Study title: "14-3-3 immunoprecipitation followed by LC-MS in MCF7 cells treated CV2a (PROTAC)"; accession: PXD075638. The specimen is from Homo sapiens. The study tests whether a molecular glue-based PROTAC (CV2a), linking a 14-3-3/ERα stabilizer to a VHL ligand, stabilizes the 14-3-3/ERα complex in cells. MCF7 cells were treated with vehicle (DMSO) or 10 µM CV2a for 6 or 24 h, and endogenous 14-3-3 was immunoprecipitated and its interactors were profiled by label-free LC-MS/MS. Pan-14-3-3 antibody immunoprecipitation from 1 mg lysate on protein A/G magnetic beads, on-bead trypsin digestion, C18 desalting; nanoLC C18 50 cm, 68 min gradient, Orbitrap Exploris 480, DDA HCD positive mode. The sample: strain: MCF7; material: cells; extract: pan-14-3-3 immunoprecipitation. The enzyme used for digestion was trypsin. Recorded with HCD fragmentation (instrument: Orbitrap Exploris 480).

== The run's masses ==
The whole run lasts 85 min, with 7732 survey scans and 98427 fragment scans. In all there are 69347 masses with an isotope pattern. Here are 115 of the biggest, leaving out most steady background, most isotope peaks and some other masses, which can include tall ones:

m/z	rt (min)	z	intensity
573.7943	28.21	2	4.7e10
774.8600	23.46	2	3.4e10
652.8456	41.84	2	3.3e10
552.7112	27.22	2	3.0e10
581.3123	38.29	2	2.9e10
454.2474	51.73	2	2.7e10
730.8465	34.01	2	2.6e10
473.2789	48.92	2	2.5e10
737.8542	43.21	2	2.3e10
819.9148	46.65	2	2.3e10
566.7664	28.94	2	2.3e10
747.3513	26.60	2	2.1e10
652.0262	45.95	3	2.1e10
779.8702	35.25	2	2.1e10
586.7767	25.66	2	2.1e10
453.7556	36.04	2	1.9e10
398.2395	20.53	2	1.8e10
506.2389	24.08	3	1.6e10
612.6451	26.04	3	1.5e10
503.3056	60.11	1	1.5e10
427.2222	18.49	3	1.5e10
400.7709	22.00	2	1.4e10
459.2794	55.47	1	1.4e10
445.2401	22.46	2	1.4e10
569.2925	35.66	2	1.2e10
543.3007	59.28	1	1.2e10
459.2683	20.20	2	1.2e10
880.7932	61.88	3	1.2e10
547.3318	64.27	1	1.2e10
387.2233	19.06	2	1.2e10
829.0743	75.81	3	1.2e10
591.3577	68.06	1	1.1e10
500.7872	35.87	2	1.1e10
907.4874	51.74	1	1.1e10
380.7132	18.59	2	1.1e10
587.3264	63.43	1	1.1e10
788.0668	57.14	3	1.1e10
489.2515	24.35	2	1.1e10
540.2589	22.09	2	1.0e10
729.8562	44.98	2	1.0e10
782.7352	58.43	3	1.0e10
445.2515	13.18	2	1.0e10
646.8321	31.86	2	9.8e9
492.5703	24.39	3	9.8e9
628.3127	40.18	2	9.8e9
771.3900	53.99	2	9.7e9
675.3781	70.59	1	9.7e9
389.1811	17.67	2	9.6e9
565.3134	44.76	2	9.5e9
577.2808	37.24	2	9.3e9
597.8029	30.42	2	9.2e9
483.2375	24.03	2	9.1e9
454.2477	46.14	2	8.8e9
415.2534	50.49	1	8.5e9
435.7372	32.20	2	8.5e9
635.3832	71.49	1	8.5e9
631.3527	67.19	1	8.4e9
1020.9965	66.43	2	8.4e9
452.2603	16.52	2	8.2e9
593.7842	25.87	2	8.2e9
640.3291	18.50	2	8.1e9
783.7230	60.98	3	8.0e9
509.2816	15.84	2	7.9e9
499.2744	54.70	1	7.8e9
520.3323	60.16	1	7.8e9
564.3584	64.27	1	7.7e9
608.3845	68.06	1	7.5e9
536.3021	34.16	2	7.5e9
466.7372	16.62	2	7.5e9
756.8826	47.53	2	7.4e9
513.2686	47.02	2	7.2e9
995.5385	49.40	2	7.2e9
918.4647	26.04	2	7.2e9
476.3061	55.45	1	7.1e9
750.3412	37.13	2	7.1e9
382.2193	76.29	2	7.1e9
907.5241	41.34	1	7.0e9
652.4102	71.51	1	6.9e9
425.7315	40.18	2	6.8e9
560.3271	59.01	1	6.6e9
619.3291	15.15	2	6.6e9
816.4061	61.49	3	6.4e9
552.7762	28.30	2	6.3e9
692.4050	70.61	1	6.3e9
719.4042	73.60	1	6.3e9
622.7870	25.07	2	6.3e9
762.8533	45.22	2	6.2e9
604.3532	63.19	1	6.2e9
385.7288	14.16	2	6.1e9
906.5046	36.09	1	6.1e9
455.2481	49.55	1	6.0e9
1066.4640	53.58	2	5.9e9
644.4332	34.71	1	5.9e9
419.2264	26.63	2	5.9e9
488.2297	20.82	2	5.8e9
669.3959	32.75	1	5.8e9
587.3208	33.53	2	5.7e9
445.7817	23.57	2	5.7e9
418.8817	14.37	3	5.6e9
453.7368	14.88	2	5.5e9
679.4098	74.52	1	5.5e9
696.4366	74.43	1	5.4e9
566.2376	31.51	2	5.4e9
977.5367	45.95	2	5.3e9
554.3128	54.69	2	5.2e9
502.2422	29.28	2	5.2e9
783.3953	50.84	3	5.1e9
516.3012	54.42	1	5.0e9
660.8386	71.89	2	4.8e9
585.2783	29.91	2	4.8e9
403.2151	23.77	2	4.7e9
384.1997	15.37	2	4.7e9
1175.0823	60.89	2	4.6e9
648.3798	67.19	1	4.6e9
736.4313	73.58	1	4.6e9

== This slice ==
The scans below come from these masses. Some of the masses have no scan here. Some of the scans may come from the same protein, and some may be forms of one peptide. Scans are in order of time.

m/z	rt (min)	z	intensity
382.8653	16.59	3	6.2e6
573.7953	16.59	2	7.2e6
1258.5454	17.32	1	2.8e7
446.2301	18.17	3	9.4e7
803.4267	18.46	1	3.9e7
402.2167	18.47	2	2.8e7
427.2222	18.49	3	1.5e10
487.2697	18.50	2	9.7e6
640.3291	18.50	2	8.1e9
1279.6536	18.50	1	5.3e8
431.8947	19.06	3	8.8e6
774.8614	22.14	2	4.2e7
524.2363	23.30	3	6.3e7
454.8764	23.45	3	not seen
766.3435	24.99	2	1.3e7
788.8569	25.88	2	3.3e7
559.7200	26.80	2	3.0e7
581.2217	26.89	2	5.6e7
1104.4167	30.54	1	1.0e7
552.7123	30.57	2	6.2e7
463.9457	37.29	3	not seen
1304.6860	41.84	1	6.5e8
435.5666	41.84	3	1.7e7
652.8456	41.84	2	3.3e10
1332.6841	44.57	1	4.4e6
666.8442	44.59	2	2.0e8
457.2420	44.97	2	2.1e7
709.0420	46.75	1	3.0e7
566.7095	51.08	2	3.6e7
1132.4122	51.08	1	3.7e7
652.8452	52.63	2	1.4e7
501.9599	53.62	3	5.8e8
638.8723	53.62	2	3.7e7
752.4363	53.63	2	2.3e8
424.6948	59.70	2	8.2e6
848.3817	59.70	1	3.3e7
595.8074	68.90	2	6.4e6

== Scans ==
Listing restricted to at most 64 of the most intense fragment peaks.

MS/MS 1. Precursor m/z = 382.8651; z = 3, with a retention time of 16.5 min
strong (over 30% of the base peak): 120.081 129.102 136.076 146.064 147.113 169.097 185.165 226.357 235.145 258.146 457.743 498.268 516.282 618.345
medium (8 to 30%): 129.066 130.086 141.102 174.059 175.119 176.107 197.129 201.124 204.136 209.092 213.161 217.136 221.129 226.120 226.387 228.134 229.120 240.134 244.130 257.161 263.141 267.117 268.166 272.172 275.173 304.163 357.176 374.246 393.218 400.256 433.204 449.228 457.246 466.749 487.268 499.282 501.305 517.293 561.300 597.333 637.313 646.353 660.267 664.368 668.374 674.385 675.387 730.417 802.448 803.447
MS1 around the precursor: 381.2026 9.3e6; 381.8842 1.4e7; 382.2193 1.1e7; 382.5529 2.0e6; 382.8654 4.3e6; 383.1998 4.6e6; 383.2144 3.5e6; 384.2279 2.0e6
Matches:
1) [+42.0106]-MDKNELVQK, probability 99%
Peak assignments:
* 147.113 = y1
* 275.173 = y2
* 374.246 = y3
* 730.417 = y6
* 487.268 = y8(2+)
* 174.059 = b1
* 209.092 = b3(2+)
* 660.267 = b5
* 129.102 = y1-H2O
* 130.086 = y1-NH3
* 257.161 = y2-H2O
* 258.146 = y2-NH3
* 146.064 = a1
Probable co-eluting peptide: LVEQLKEER (3+), giving y1 175.119, b2 213.161, y2 304.163, y3 433.204, y4 561.300, y5 674.385, y6 802.448

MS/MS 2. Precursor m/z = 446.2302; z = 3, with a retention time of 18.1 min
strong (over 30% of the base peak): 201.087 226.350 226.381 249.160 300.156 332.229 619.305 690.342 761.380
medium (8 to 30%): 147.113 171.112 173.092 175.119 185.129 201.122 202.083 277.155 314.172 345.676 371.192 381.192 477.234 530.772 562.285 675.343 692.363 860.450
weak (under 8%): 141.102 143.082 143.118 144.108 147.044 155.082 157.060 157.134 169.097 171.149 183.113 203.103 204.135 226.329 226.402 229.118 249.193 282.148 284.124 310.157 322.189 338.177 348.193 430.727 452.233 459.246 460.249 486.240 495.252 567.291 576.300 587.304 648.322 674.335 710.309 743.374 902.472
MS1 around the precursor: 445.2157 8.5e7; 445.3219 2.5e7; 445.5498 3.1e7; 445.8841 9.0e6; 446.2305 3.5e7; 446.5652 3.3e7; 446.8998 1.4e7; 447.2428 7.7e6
Matches:
1) YLAEVAAGDDK[+57.0215]K, probability 65%
2) YLAEVAAGDDKK[+57.0215], probability 10%
3) other, probability 25%
Same sequence; the site is what is uncertain.
Peak assignments for the leading candidate:
* 147.113 = y1
* 332.229 = y2
* 562.285 = y4
* 619.305 = y5
* 310.157 = y5(2+)
* 690.342 = y6
* 345.676 = y6(2+)
* 761.380 = y7
* 381.192 = y7(2+)
* 860.450 = y8
* 430.727 = y8(2+)
* 495.252 = y9(2+)
* 530.772 = y10(2+)
* 587.304 = y11(2+)
* 277.155 = b2
* 348.193 = b3
* 477.234 = b4
* 576.300 = b5
* 743.374 = y7-H2O
* 486.240 = y9-H2O(2+)
* 249.160 = a2
* 143.082 = AA internal
* 143.118 = VA-CO internal
* 157.134 = LA-CO internal
* 171.112 = VA internal
* 173.092 = AE-CO internal
* 185.129 = LA internal
* 201.087 = AE internal
* 201.122 = EV-CO internal
* 229.118 = EV internal
* 300.156 = AEV internal
* 314.172 = LAE internal
* 371.192 = AEVA internal

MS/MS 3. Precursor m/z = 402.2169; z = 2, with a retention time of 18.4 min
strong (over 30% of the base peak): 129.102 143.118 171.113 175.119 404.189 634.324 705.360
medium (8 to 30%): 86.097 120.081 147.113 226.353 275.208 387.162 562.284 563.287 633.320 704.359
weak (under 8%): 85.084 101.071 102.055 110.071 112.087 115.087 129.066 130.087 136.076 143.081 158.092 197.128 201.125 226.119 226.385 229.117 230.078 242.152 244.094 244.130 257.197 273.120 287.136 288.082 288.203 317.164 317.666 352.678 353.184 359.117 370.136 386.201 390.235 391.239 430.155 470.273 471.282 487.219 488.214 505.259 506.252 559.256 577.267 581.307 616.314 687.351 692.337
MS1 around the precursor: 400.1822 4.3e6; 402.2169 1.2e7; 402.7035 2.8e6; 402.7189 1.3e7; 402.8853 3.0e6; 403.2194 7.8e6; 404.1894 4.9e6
Matches:
1) VAAGDDKK, probability 99%
Peak assignments:
* 147.113 = y1
* 275.208 = y2
* 390.235 = y3
* 505.259 = y4
* 562.284 = y5
* 633.320 = y6
* 317.164 = y6(2+)
* 704.359 = y7
* 171.113 = b2
* 242.152 = b3
* 129.102 = y1-H2O
* 130.087 = y1-NH3
* 257.197 = y2-H2O
* 244.130 = y4-H2O(2+)
* 143.118 = a2
* 244.094 = AGD internal
* 288.082 = GDD internal
* 359.117 = AGDD internal

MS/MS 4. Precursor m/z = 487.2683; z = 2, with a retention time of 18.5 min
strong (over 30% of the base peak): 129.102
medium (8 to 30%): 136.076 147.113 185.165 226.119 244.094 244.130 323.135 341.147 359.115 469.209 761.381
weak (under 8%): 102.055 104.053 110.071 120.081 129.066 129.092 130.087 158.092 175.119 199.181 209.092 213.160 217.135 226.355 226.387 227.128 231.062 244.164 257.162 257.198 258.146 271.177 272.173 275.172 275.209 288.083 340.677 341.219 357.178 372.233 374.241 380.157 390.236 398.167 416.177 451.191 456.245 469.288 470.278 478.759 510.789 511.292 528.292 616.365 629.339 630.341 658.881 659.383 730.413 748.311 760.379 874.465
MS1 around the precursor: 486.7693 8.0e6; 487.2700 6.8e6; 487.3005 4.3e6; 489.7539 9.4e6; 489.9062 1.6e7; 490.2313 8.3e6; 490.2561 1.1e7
Compared with scan 1, the neutral mass is about 173.05 Da lighter. Recurring here: that scan's y1, y2, y3 and y6.
Matches:
1) DKNELVQK, probability 99%
Peak assignments:
* 147.113 = y1
* 275.172 = y2
* 374.241 = y3
* 244.164 = y4(2+)
* 616.365 = y5
* 730.413 = y6
* 244.130 = b2
* 129.102 = y1-H2O
* 130.087 = y1-NH3
* 257.162 = y2-H2O
* 258.146 = y2-NH3
* 226.119 = b2-H2O
* 341.147 = b3-NH3
* 469.209 = b4-H2O
* 478.759 = precursor-NH3(2+)
* 341.219 = LVQ internal
* 357.178 = NEL internal
* 456.245 = NELV internal
* 102.055 = Imm-E

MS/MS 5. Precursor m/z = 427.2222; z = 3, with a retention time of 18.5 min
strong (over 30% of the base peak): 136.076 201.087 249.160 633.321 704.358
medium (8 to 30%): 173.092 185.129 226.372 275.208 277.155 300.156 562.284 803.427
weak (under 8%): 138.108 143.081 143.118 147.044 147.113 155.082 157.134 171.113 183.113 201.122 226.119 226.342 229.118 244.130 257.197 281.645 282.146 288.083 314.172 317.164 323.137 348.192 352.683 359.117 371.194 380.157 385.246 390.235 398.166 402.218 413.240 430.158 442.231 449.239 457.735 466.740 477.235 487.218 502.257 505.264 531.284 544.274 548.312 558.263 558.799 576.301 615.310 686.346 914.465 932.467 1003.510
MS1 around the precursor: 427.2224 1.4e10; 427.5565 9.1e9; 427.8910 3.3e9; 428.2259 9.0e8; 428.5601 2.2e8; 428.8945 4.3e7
Relative to scan 3, the neutral mass is about 476.23 Da heavier. The two peak together, so the shorter may have broken off the longer in the ion source. Shared peaks include scan 3's y1, y2, y3, y4, y5, y6, y6(2+) and y7.
Matches:
1) YLAEVAAGDDKK, probability 99%
Peak assignments:
* 147.113 = y1
* 275.208 = y2
* 138.108 = y2(2+)
* 390.235 = y3
* 505.264 = y4
* 562.284 = y5
* 281.645 = y5(2+)
* 633.321 = y6
* 317.164 = y6(2+)
* 704.358 = y7
* 352.683 = y7(2+)
* 803.427 = y8
* 402.218 = y8(2+)
* 932.467 = y9
* 466.740 = y9(2+)
* 1003.510 = y10
* 502.257 = y10(2+)
* 558.799 = y11(2+)
* 277.155 = b2
* 348.192 = b3
* 477.235 = b4
* 576.301 = b5
* 257.197 = y2-H2O
* 244.130 = y4-H2O(2+)
* 544.274 = y5-H2O
* 615.310 = y6-H2O
* 686.346 = y7-H2O
* 914.465 = y9-H2O
* 457.735 = y9-H2O(2+)
* 249.160 = a2
* 449.239 = a4
* 548.312 = a5
* 143.081 = AA internal
* 143.118 = VA-CO internal
* 157.134 = LA-CO internal
* 171.113 = VA internal
* 173.092 = AE-CO internal
* 185.129 = LA internal
* 201.087 = AE internal
* 201.122 = EV-CO internal
* 229.118 = EV internal
* 282.146 = AEV-H2O internal
* 288.083 = GDD internal
* 300.156 = AEV internal
* 314.172 = LAE internal
* 371.194 = AEVA internal
* 413.240 = LAEV internal
* 136.076 = Imm-Y

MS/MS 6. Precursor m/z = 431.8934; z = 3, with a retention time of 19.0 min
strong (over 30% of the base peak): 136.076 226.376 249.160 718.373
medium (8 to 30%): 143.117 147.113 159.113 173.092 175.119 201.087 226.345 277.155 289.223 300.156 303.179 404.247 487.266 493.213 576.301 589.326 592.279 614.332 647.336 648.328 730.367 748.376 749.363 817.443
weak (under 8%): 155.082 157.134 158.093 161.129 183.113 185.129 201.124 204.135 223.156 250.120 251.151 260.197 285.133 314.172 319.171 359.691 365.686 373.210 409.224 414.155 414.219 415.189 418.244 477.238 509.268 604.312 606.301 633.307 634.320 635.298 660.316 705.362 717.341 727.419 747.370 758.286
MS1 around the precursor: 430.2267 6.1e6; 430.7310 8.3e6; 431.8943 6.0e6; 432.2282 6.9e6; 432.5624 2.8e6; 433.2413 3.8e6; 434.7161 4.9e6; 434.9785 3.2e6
Against scan 5, this peptide measures about 14.01 Da heavier. Shared peaks include scan 5's b2, b4, b5 and y1. Shifted by that mass, divided by the ion's charge: that scan's y2 to 289.223, y3 to 404.247, y7(2+) to 359.691, y8 to 817.443, y8(2+) to 409.224.
Matches:
1) YLAEVAAGDDK[+14.0157]K, probability 80%
2) YLAEVAAGDDKK[+14.0157], probability 5%
3) other, probability 15%
Same sequence; the site is what is uncertain.
Peak assignments for the leading candidate:
* 147.113 = y1
* 289.223 = y2
* 404.247 = y3
* 359.691 = y7(2+)
* 817.443 = y8
* 409.224 = y8(2+)
* 509.268 = y10(2+)
* 277.155 = b2
* 477.238 = b4
* 576.301 = b5
* 647.336 = b6
* 718.373 = b7
* 249.160 = a2
* 157.134 = LA-CO internal
* 173.092 = AE-CO internal
* 185.129 = LA internal
* 201.087 = AE internal
* 300.156 = AEV internal
* 314.172 = LAE internal
* 136.076 = Imm-Y

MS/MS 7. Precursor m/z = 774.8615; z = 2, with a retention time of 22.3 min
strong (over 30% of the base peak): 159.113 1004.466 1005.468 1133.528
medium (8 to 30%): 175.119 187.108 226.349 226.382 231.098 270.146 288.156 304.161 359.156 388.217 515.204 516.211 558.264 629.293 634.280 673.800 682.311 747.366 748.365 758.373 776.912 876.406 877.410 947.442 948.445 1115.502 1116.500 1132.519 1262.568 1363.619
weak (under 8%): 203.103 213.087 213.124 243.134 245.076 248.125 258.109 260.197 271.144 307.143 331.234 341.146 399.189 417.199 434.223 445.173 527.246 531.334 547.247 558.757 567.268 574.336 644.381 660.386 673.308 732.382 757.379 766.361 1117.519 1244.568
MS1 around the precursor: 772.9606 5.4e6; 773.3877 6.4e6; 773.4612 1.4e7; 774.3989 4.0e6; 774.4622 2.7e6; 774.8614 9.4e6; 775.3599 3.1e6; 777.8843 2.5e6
Matches:
1) SVTEQGAELSNEER, probability 99%
Peak assignments:
* 175.119 = y1
* 304.161 = y2
* 547.247 = y4
* 634.280 = y5
* 747.366 = y6
* 876.406 = y7
* 947.442 = y8
* 1004.466 = y9
* 1132.519 = y10
* 187.108 = b2
* 288.156 = b3
* 417.199 = b4
* 1115.502 = y10-NH3
* 270.146 = b3-H2O
* 399.189 = b4-H2O
* 527.246 = b5-H2O
* 159.113 = a2
* 258.109 = GAE internal
* 341.146 = TEQ-H2O internal
* 359.156 = TEQ internal

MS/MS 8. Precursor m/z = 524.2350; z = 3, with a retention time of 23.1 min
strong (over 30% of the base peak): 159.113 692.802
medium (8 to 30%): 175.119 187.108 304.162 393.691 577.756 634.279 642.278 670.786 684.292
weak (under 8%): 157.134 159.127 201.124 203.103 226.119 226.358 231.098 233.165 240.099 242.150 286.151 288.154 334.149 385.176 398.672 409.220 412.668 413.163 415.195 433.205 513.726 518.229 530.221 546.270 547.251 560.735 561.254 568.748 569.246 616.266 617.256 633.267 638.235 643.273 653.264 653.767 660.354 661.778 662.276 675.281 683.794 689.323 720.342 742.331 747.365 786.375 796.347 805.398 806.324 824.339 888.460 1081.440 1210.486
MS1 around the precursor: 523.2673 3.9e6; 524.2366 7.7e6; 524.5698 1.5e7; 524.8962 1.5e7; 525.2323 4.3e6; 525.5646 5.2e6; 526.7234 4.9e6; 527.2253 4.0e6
Matches: unassigned

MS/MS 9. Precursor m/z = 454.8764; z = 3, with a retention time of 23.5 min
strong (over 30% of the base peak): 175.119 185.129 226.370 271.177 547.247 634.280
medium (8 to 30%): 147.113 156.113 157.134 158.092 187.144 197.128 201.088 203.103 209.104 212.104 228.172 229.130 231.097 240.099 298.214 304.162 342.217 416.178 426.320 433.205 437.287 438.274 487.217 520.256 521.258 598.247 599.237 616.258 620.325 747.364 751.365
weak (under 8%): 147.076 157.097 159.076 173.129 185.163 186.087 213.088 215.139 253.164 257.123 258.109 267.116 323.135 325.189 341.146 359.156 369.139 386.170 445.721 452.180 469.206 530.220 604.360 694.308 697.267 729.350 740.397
Compared with scan 7, the neutral mass is about 186.10 Da lighter. Recurring here: that scan's y1, y2, y4, y5 and y6. Moved by the same mass: scan 7's b4 to 231.097 (b2 here).
Matches:
1) TEQGAELSNEER, probability 99%
Peak assignments:
* 175.119 = y1
* 304.162 = y2
* 433.205 = y3
* 547.247 = y4
* 634.280 = y5
* 747.364 = y6
* 231.097 = b2
* 359.156 = b3
* 416.178 = b4
* 487.217 = b5
* 616.258 = b6
* 158.092 = y1-NH3
* 530.220 = y4-NH3
* 213.088 = b2-H2O
* 341.146 = b3-H2O
* 469.206 = b5-H2O
* 598.247 = b6-H2O
* 599.237 = b6-NH3
* 203.103 = a2
* 240.099 = GAE-H2O internal
* 257.123 = QGA internal
* 258.109 = GAE internal
* 386.170 = EQGA internal

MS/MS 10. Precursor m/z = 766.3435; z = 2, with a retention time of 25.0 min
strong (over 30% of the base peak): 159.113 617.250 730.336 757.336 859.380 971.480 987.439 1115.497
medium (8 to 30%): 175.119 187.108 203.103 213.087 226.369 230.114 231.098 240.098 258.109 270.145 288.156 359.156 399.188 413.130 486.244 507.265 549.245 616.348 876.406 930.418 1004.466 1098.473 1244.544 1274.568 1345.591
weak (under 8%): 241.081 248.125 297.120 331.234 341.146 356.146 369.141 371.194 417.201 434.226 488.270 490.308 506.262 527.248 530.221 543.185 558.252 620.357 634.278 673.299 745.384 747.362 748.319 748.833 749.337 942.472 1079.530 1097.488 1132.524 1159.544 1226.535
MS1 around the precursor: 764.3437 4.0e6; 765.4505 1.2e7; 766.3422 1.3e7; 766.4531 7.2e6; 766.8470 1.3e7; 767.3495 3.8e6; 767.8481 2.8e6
Matches: unknown

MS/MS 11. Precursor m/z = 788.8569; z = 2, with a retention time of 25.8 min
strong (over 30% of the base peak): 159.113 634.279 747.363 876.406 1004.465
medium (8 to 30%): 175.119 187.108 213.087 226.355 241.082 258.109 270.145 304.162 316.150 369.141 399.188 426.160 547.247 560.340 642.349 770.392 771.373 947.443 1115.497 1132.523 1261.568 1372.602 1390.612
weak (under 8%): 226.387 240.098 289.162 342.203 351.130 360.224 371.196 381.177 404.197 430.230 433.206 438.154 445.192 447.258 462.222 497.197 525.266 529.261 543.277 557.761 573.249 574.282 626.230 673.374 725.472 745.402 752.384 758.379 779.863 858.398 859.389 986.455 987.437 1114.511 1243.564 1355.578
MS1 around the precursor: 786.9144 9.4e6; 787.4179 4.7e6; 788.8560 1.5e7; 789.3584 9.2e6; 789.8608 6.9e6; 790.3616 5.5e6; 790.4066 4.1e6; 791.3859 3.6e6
Against scan 7, this peptide measures about 27.99 Da heavier. Recurring here: scan 7's y2, y4, y5, y6, y7, y8, y9 and y10. Moved by the same mass: that scan's b3 to 316.150, b4 to 445.192.
Matches:
1) SVT[+27.9949]EQGAELSNEER, probability 90%
Peak assignments:
* 175.119 = y1
* 304.162 = y2
* 433.206 = y3
* 547.247 = y4
* 634.279 = y5
* 747.363 = y6
* 876.406 = y7
* 947.443 = y8
* 1004.465 = y9
* 1132.523 = y10
* 1261.568 = y11
* 1390.612 = y12
* 187.108 = b2
* 316.150 = b3
* 445.192 = b4
* 573.249 = b5
* 858.398 = y7-H2O
* 986.455 = y9-H2O
* 987.437 = y9-NH3
* 1114.511 = y10-H2O
* 1115.497 = y10-NH3
* 557.761 = y10-H2O(2+)
* 1243.564 = y11-H2O
* 1372.602 = y12-H2O
* 159.113 = a2
* 240.098 = EQ-H2O internal
* 258.109 = EQ internal

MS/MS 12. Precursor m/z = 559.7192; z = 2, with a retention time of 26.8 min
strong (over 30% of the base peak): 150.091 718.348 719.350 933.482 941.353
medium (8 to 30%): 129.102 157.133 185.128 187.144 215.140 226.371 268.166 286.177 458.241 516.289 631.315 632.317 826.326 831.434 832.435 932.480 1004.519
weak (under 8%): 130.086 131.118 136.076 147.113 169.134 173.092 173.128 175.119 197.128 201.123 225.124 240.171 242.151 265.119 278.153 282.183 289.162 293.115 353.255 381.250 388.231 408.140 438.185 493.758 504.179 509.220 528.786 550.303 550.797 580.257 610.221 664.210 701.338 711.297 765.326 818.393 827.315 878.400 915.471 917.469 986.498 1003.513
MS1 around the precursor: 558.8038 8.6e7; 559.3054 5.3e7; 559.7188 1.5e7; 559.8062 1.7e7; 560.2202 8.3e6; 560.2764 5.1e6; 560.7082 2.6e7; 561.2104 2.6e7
Matches: no peptide assigned

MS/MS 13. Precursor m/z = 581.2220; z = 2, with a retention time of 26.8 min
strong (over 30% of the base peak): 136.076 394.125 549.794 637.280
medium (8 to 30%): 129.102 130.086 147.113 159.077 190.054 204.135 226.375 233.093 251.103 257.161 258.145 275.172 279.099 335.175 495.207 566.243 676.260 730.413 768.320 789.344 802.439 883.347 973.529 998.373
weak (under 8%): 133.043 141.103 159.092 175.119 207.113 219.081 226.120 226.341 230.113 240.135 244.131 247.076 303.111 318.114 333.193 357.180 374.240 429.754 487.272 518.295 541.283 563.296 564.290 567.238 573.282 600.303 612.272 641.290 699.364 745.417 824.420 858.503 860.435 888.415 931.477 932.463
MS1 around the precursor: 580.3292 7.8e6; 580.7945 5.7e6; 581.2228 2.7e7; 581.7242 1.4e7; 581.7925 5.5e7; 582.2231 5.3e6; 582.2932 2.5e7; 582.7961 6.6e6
Matches:
1) YDDMAAC[+57.0215]M[+57.0215]K, probability 75%
2) other, probability 25%
Peak assignments:
* 147.113 = y1
* 335.175 = y2
* 495.207 = y3
* 566.243 = y4
* 637.280 = y5
* 768.320 = y6
* 883.347 = y7
* 998.373 = y8
* 279.099 = b2
* 394.125 = b3
* 129.102 = y1-H2O
* 130.086 = y1-NH3
* 251.103 = a2
* 219.081 = DM-CO internal
* 247.076 = DM internal
* 303.111 = AAC[+57.0215] internal
* 318.114 = DMA internal
* 133.043 = Imm-C(cam)
* 136.076 = Imm-Y

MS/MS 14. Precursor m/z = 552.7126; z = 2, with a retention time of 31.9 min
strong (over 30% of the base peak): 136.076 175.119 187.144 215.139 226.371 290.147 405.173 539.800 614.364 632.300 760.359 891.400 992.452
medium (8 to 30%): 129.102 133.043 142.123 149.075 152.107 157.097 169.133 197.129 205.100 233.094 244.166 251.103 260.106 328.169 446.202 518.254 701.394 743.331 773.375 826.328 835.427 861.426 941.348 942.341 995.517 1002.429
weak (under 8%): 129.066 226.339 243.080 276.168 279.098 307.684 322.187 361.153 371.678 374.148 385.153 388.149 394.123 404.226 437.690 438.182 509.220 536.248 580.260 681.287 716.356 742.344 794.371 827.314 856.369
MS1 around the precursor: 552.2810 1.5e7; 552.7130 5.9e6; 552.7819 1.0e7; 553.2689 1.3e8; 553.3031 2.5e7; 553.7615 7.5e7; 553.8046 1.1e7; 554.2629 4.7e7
Matches:
1) YDDMAAC[+57.0215]MK, probability 90%
Peak assignments:
* 438.182 = y3
* 509.220 = y4
* 580.260 = y5
* 826.328 = y7
* 941.348 = y8
* 279.098 = b2
* 394.123 = b3
* 129.102 = y1-H2O
* 251.103 = a2
* 133.043 = Imm-C(cam)
* 136.076 = Imm-Y

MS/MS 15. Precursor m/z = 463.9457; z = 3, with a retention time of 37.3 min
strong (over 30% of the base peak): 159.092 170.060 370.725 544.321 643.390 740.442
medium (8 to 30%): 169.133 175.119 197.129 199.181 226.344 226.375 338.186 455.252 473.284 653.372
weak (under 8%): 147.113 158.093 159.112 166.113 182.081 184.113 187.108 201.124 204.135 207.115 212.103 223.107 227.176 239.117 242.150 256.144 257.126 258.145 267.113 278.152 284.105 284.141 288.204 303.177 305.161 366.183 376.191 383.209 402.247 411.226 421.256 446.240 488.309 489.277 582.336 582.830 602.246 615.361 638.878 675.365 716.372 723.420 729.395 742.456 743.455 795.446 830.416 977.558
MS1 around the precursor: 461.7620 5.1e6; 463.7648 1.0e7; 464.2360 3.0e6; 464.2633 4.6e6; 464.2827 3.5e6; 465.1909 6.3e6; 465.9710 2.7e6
Matches:
1) LLSVAYKNVVGAR, probability 99%
Peak assignments:
* 175.119 = y1
* 303.177 = y3
* 402.247 = y4
* 615.361 = y6
* 743.455 = y7
* 977.558 = y9
* 489.277 = y9(2+)
* 582.336 = y11(2+)
* 638.878 = y12(2+)
* 227.176 = b2
* 544.321 = b10(2+)
* 158.093 = y1-NH3
* 199.181 = a2

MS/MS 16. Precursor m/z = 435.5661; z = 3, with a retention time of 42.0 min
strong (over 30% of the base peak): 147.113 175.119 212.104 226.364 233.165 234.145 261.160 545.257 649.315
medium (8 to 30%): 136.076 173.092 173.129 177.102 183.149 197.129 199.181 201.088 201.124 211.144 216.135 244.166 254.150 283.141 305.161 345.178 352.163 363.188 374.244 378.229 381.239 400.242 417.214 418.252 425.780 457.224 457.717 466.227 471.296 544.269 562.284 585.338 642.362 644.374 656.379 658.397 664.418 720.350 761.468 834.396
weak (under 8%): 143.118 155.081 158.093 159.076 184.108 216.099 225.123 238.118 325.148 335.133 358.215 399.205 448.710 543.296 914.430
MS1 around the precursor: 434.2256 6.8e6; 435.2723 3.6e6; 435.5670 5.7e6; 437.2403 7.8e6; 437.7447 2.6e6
Matches:
1) FLIPNASQAESK, probability 99%
Peak assignments:
* 147.113 = y1
* 234.145 = y2
* 363.188 = y3
* 562.284 = y5
* 649.315 = y6
* 720.350 = y7
* 834.396 = y8
* 466.227 = y9(2+)
* 261.160 = b2
* 374.244 = b3
* 471.296 = b4
* 585.338 = b5
* 656.379 = b6
* 216.135 = y2-H2O
* 345.178 = y3-H2O
* 173.092 = y3-H2O(2+)
* 544.269 = y5-H2O
* 545.257 = y5-NH3
* 352.163 = y7-NH3(2+)
* 914.430 = y9-NH3
* 457.224 = y9-H2O(2+)
* 457.717 = y9-NH3(2+)
* 233.165 = a2
* 159.076 = AS internal
* 183.149 = IP-CO internal
* 184.108 = PN-CO internal
* 201.088 = AE internal
* 211.144 = IP internal
* 212.104 = PN internal
* 216.099 = SQ internal
* 283.141 = PNA internal

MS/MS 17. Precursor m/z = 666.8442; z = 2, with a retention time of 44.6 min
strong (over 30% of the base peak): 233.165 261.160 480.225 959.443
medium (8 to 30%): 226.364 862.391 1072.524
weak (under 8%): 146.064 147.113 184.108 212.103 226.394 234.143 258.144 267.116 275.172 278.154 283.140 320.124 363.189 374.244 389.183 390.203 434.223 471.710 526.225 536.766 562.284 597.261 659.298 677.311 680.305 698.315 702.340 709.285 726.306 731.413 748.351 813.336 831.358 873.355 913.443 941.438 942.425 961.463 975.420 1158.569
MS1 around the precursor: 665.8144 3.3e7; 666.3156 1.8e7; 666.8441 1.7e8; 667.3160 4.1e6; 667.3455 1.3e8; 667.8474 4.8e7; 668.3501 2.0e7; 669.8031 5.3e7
Against scan 16, this peptide measures about 28.00 Da heavier. Shared peaks include that scan's b2, b3, y1, y2, y3 and y5. Moved by the same mass, divided by the ion's charge: that scan's y6 to 677.311, y7 to 748.351, y8 to 862.391, y9(2+) to 480.225.
Matches:
1) FLIPNAS[+27.9949]QAESK, probability 90%
Peak assignments:
* 147.113 = y1
* 234.143 = y2
* 363.189 = y3
* 434.223 = y4
* 562.284 = y5
* 677.311 = y6
* 748.351 = y7
* 862.391 = y8
* 959.443 = y9
* 480.225 = y9(2+)
* 1072.524 = y10
* 536.766 = y10(2+)
* 261.160 = b2
* 374.244 = b3
* 659.298 = y6-H2O
* 941.438 = y9-H2O
* 942.425 = y9-NH3
* 471.710 = y9-NH3(2+)
* 233.165 = a2
* 184.108 = PN-CO internal
* 212.103 = PN internal
* 283.140 = PNA internal
* 526.225 = PNAS[+27.9949]Q internal
* 597.261 = PNAS[+27.9949]QA internal

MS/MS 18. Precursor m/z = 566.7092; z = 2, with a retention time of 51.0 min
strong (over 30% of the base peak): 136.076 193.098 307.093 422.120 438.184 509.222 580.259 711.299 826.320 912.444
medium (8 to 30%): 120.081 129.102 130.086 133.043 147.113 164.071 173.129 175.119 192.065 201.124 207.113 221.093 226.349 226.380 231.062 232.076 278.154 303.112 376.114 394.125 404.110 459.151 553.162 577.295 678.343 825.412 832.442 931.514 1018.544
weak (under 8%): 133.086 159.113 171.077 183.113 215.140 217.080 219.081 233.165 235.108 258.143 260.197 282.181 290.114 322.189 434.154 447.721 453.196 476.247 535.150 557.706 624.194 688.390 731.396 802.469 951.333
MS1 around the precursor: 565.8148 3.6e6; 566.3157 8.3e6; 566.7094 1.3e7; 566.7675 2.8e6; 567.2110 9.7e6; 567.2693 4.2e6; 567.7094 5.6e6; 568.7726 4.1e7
Compared with scan 14, the neutral mass is about 27.99 Da heavier. Shared peaks include scan 14's y3, y4, y5 and y7. Shifted by that mass: that scan's b2 to 307.093, b3 to 422.120.
Matches:
1) [+27.9949]-YDDMAAC[+57.0215]MK, probability 85%
2) other, probability 15%
Peak assignments:
* 147.113 = y1
* 278.154 = y2
* 438.184 = y3
* 509.222 = y4
* 580.259 = y5
* 711.299 = y6
* 826.320 = y7
* 192.065 = b1
* 307.093 = b2
* 422.120 = b3
* 553.162 = b4
* 624.194 = b5
* 129.102 = y1-H2O
* 130.086 = y1-NH3
* 404.110 = b3-H2O
* 535.150 = b4-H2O
* 164.071 = a1
* 394.125 = a3
* 557.706 = precursor-H2O(2+)
* 231.062 = DD internal
* 232.076 = AC[+57.0215] internal
* 303.112 = AAC[+57.0215] internal
* 434.154 = MAAC[+57.0215] internal
* 133.043 = Imm-C(cam)
* 136.076 = Imm-Y

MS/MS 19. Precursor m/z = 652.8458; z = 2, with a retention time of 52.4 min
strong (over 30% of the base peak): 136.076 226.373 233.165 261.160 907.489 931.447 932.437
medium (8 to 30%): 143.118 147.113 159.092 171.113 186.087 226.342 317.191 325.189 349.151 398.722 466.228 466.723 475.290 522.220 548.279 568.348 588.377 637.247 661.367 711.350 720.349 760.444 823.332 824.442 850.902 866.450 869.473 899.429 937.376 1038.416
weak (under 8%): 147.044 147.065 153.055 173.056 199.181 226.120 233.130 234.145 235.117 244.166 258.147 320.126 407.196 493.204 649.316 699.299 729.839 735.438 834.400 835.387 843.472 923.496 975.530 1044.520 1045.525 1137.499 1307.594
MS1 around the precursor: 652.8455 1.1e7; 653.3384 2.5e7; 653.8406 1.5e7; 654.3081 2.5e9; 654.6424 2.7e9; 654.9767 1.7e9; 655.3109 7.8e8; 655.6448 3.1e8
Same neutral mass as scan 16, at another charge, but 10 min later. Shared peaks include that scan's b2, y1, y2, y6, y7, y8 and y9(2+).
Matches:
1) FLIPNASQAESK, probability 99%
Peak assignments:
* 147.113 = y1
* 234.145 = y2
* 649.316 = y6
* 720.349 = y7
* 834.400 = y8
* 931.447 = y9
* 466.228 = y9(2+)
* 261.160 = b2
* 233.165 = a2
* 325.189 = IPN internal

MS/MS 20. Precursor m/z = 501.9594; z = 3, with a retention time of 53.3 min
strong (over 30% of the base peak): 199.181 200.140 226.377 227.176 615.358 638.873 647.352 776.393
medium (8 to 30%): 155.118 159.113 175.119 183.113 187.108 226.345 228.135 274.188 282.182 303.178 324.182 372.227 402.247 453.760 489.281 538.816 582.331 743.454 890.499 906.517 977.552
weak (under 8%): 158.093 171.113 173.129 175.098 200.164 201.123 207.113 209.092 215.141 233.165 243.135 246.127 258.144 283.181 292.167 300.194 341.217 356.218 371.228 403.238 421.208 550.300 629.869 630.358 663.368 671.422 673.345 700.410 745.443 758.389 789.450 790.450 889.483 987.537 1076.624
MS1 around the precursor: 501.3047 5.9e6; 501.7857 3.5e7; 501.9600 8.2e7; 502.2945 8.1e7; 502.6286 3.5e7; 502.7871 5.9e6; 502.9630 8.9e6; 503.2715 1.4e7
Compared with scan 15, the neutral mass is about 114.04 Da heavier. Recurring here: scan 15's y3, y4, y6, y7, y9, y9(2+), y11(2+) and y12(2+). Shifted by that mass: that scan's b2 to 341.217 (b3 here).
Matches:
1) NLLSVAYKNVVGAR, probability 99%
Peak assignments:
* 175.119 = y1
* 303.178 = y3
* 402.247 = y4
* 615.358 = y6
* 743.454 = y7
* 372.227 = y7(2+)
* 906.517 = y8
* 453.760 = y8(2+)
* 977.552 = y9
* 489.281 = y9(2+)
* 1076.624 = y10
* 538.816 = y10(2+)
* 582.331 = y11(2+)
* 638.873 = y12(2+)
* 228.135 = b2
* 341.217 = b3
* 629.869 = b12(2+)
* 158.093 = y1-NH3
* 889.483 = y8-NH3
* 630.358 = y12-NH3(2+)
* 200.140 = a2
* 159.113 = SV-CO internal
* 171.113 = VA internal
* 173.129 = LS-CO internal
* 183.113 = LS-H2O internal
* 187.108 = SV internal
* 199.181 = LL-CO internal
* 201.123 = LS internal
* 227.176 = LL internal
* 258.144 = SVA internal
* 282.182 = LSV-H2O internal
* 292.167 = YK internal
* 300.194 = LSV internal
* 371.228 = LSVA internal
* 421.208 = SVAY internal

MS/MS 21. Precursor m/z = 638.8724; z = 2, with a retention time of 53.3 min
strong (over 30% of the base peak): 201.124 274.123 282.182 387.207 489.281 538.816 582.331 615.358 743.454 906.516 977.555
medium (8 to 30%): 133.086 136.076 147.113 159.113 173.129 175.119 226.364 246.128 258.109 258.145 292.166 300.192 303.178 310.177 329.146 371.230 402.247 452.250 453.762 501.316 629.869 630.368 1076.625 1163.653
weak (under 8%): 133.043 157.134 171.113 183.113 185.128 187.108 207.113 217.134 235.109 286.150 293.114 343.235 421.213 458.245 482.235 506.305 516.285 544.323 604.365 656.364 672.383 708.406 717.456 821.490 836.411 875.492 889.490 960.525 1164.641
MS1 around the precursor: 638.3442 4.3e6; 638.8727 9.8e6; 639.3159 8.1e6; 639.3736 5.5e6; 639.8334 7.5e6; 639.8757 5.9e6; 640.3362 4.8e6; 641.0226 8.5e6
Against scan 15, the neutral mass is about 113.09 Da lighter. Shared peaks include scan 15's y1, y3, y4, y6, y7, y9, y9(2+) and y11(2+).
Matches:
1) LSVAYKNVVGAR, probability 99%
Peak assignments:
* 175.119 = y1
* 303.178 = y3
* 402.247 = y4
* 501.316 = y5
* 615.358 = y6
* 743.454 = y7
* 906.516 = y8
* 453.762 = y8(2+)
* 977.555 = y9
* 489.281 = y9(2+)
* 1076.625 = y10
* 538.816 = y10(2+)
* 1163.653 = y11
* 582.331 = y11(2+)
* 201.124 = b2
* 300.192 = b3
* 371.230 = b4
* 875.492 = b8
* 286.150 = y3-NH3
* 889.490 = y8-NH3
* 960.525 = y9-NH3
* 183.113 = b2-H2O
* 282.182 = b3-H2O
* 516.285 = b5-H2O
* 173.129 = a2
* 343.235 = a4
* 629.869 = precursor-H2O(2+)
* 159.113 = SV-CO internal
* 171.113 = VA internal
* 187.108 = SV internal
* 207.113 = AY-CO internal
* 235.109 = AY internal
* 258.145 = SVA internal
* 292.166 = YK internal
* 136.076 = Imm-Y
* 630.368 = precursor-H2O(2+)+i

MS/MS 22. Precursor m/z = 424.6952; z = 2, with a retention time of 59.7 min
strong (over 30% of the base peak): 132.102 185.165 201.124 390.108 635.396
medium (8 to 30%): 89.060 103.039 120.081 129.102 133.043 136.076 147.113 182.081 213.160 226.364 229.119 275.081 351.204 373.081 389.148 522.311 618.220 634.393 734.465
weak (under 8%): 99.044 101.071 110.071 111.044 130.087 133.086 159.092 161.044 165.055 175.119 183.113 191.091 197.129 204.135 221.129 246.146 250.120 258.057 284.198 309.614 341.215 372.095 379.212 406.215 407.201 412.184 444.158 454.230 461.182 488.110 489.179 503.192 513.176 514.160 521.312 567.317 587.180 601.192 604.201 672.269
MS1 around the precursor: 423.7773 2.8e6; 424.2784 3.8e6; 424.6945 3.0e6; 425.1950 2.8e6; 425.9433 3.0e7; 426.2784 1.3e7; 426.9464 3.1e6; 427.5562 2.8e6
Matches:
1) DIC[+57.0215]NDVL, probability 95%
Peak assignments:
* 132.102 = y1
* 229.119 = b2
* 389.148 = b3
* 503.192 = b4
* 618.220 = b5
* 213.160 = y2-H2O
* 601.192 = b5-NH3
* 201.124 = a2
* 390.108 = C[+57.0215]ND internal
* 489.179 = C[+57.0215]NDV internal
* 133.043 = Imm-C(cam)

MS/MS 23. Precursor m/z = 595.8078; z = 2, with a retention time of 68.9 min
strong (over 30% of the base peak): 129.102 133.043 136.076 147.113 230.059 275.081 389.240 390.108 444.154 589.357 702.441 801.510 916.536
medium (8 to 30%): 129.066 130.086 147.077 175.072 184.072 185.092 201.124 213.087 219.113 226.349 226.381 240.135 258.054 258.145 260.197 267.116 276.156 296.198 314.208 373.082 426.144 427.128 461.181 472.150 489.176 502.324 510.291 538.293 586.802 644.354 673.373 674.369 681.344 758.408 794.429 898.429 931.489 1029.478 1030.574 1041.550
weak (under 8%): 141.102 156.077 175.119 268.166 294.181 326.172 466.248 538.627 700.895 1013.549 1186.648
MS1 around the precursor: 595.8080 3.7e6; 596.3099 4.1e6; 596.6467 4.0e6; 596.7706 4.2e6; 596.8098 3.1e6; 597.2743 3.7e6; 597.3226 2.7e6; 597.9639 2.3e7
Matches:
1) C[+57.0215]NDVLSLLEK, probability 99%
Peak assignments:
* 147.113 = y1
* 276.156 = y2
* 389.240 = y3
* 502.324 = y4
* 589.357 = y5
* 702.441 = y6
* 801.510 = y7
* 916.536 = y8
* 1030.574 = y9
* 275.081 = b2
* 390.108 = b3
* 489.176 = b4
* 129.102 = y1-H2O
* 130.086 = y1-NH3
* 258.145 = y2-H2O
* 1013.549 = y9-NH3
* 258.054 = b2-NH3
* 373.082 = b3-NH3
* 472.150 = b4-NH3
* 898.429 = b8-NH3
* 133.043 = a1
* 461.181 = a4
* 586.802 = precursor-H2O(2+)
* 201.124 = LS internal
* 296.198 = LSL-H2O internal
* 314.208 = LSL internal

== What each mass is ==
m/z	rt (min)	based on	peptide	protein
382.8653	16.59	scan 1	[+42.0106]-MDKNELVQK	YWHAZ
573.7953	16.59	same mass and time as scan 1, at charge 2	[+42.0106]-MDKNELVQK	YWHAZ
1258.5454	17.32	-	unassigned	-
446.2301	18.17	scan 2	YLAEVAAGDDK[+57.0215]K (uncertain)	YWHAZ, if the peptide is right
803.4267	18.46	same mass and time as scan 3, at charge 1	VAAGDDKK	YWHAZ
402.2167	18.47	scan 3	VAAGDDKK	YWHAZ
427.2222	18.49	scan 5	YLAEVAAGDDKK	YWHAZ
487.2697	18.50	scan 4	DKNELVQK	YWHAZ
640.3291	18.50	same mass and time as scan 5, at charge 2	YLAEVAAGDDKK	YWHAZ
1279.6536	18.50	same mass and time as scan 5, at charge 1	YLAEVAAGDDKK	YWHAZ
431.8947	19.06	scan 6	YLAEVAAGDDK[+14.0157]K (site uncertain)	YWHAZ
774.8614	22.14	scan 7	SVTEQGAELSNEER	YWHAZ
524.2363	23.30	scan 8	unassigned	-
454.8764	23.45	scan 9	TEQGAELSNEER	YWHAZ (or a close relative)
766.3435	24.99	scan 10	unassigned	-
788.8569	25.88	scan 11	SVT[+27.9949]EQGAELSNEER	YWHAZ
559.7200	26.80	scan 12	unassigned	-
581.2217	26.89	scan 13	YDDMAAC[+57.0215]M[+57.0215]K (uncertain)	YWHAZ, if the peptide is right
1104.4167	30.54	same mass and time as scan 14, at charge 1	YDDMAAC[+57.0215]MK	YWHAZ
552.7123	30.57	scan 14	YDDMAAC[+57.0215]MK	YWHAZ
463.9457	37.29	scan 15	LLSVAYKNVVGAR	YWHAZ (or a close relative)
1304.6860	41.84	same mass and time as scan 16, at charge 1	FLIPNASQAESK	YWHAZ
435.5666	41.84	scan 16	FLIPNASQAESK	YWHAZ
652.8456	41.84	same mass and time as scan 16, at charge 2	FLIPNASQAESK	YWHAZ
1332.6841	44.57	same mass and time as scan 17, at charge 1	FLIPNAS[+27.9949]QAESK	YWHAZ
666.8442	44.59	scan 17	FLIPNAS[+27.9949]QAESK	YWHAZ
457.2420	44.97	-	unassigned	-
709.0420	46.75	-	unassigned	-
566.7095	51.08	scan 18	[+27.9949]-YDDMAAC[+57.0215]MK	YWHAZ
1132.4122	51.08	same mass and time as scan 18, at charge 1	[+27.9949]-YDDMAAC[+57.0215]MK	YWHAZ
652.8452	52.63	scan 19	FLIPNASQAESK	YWHAZ
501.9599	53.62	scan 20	NLLSVAYKNVVGAR	YWHAZ (or a close relative)
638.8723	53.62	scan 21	LSVAYKNVVGAR	YWHAZ (or a close relative)
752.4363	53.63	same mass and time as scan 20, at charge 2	NLLSVAYKNVVGAR	YWHAZ (or a close relative)
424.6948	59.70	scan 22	DIC[+57.0215]NDVL	YWHAZ (or a close relative)
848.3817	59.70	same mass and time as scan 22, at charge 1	DIC[+57.0215]NDVL	YWHAZ (or a close relative)
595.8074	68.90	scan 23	C[+57.0215]NDVLSLLEK	YWHAZ

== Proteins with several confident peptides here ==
- Scans 1, 3, 4, 5, 6, 7, 9, 11, 14, 15, 16, 17, 18, 19, 20, 21, 22 and 23: 13 peptides of 14-3-3 protein zeta/delta (YWHAZ, P63104). These scans cover residues 1-9, 19-55, 92-115 and 128-139 of its 245 residues. 5 of the peptides could also come from a close relative. Scans 2 and 13 may belong here too.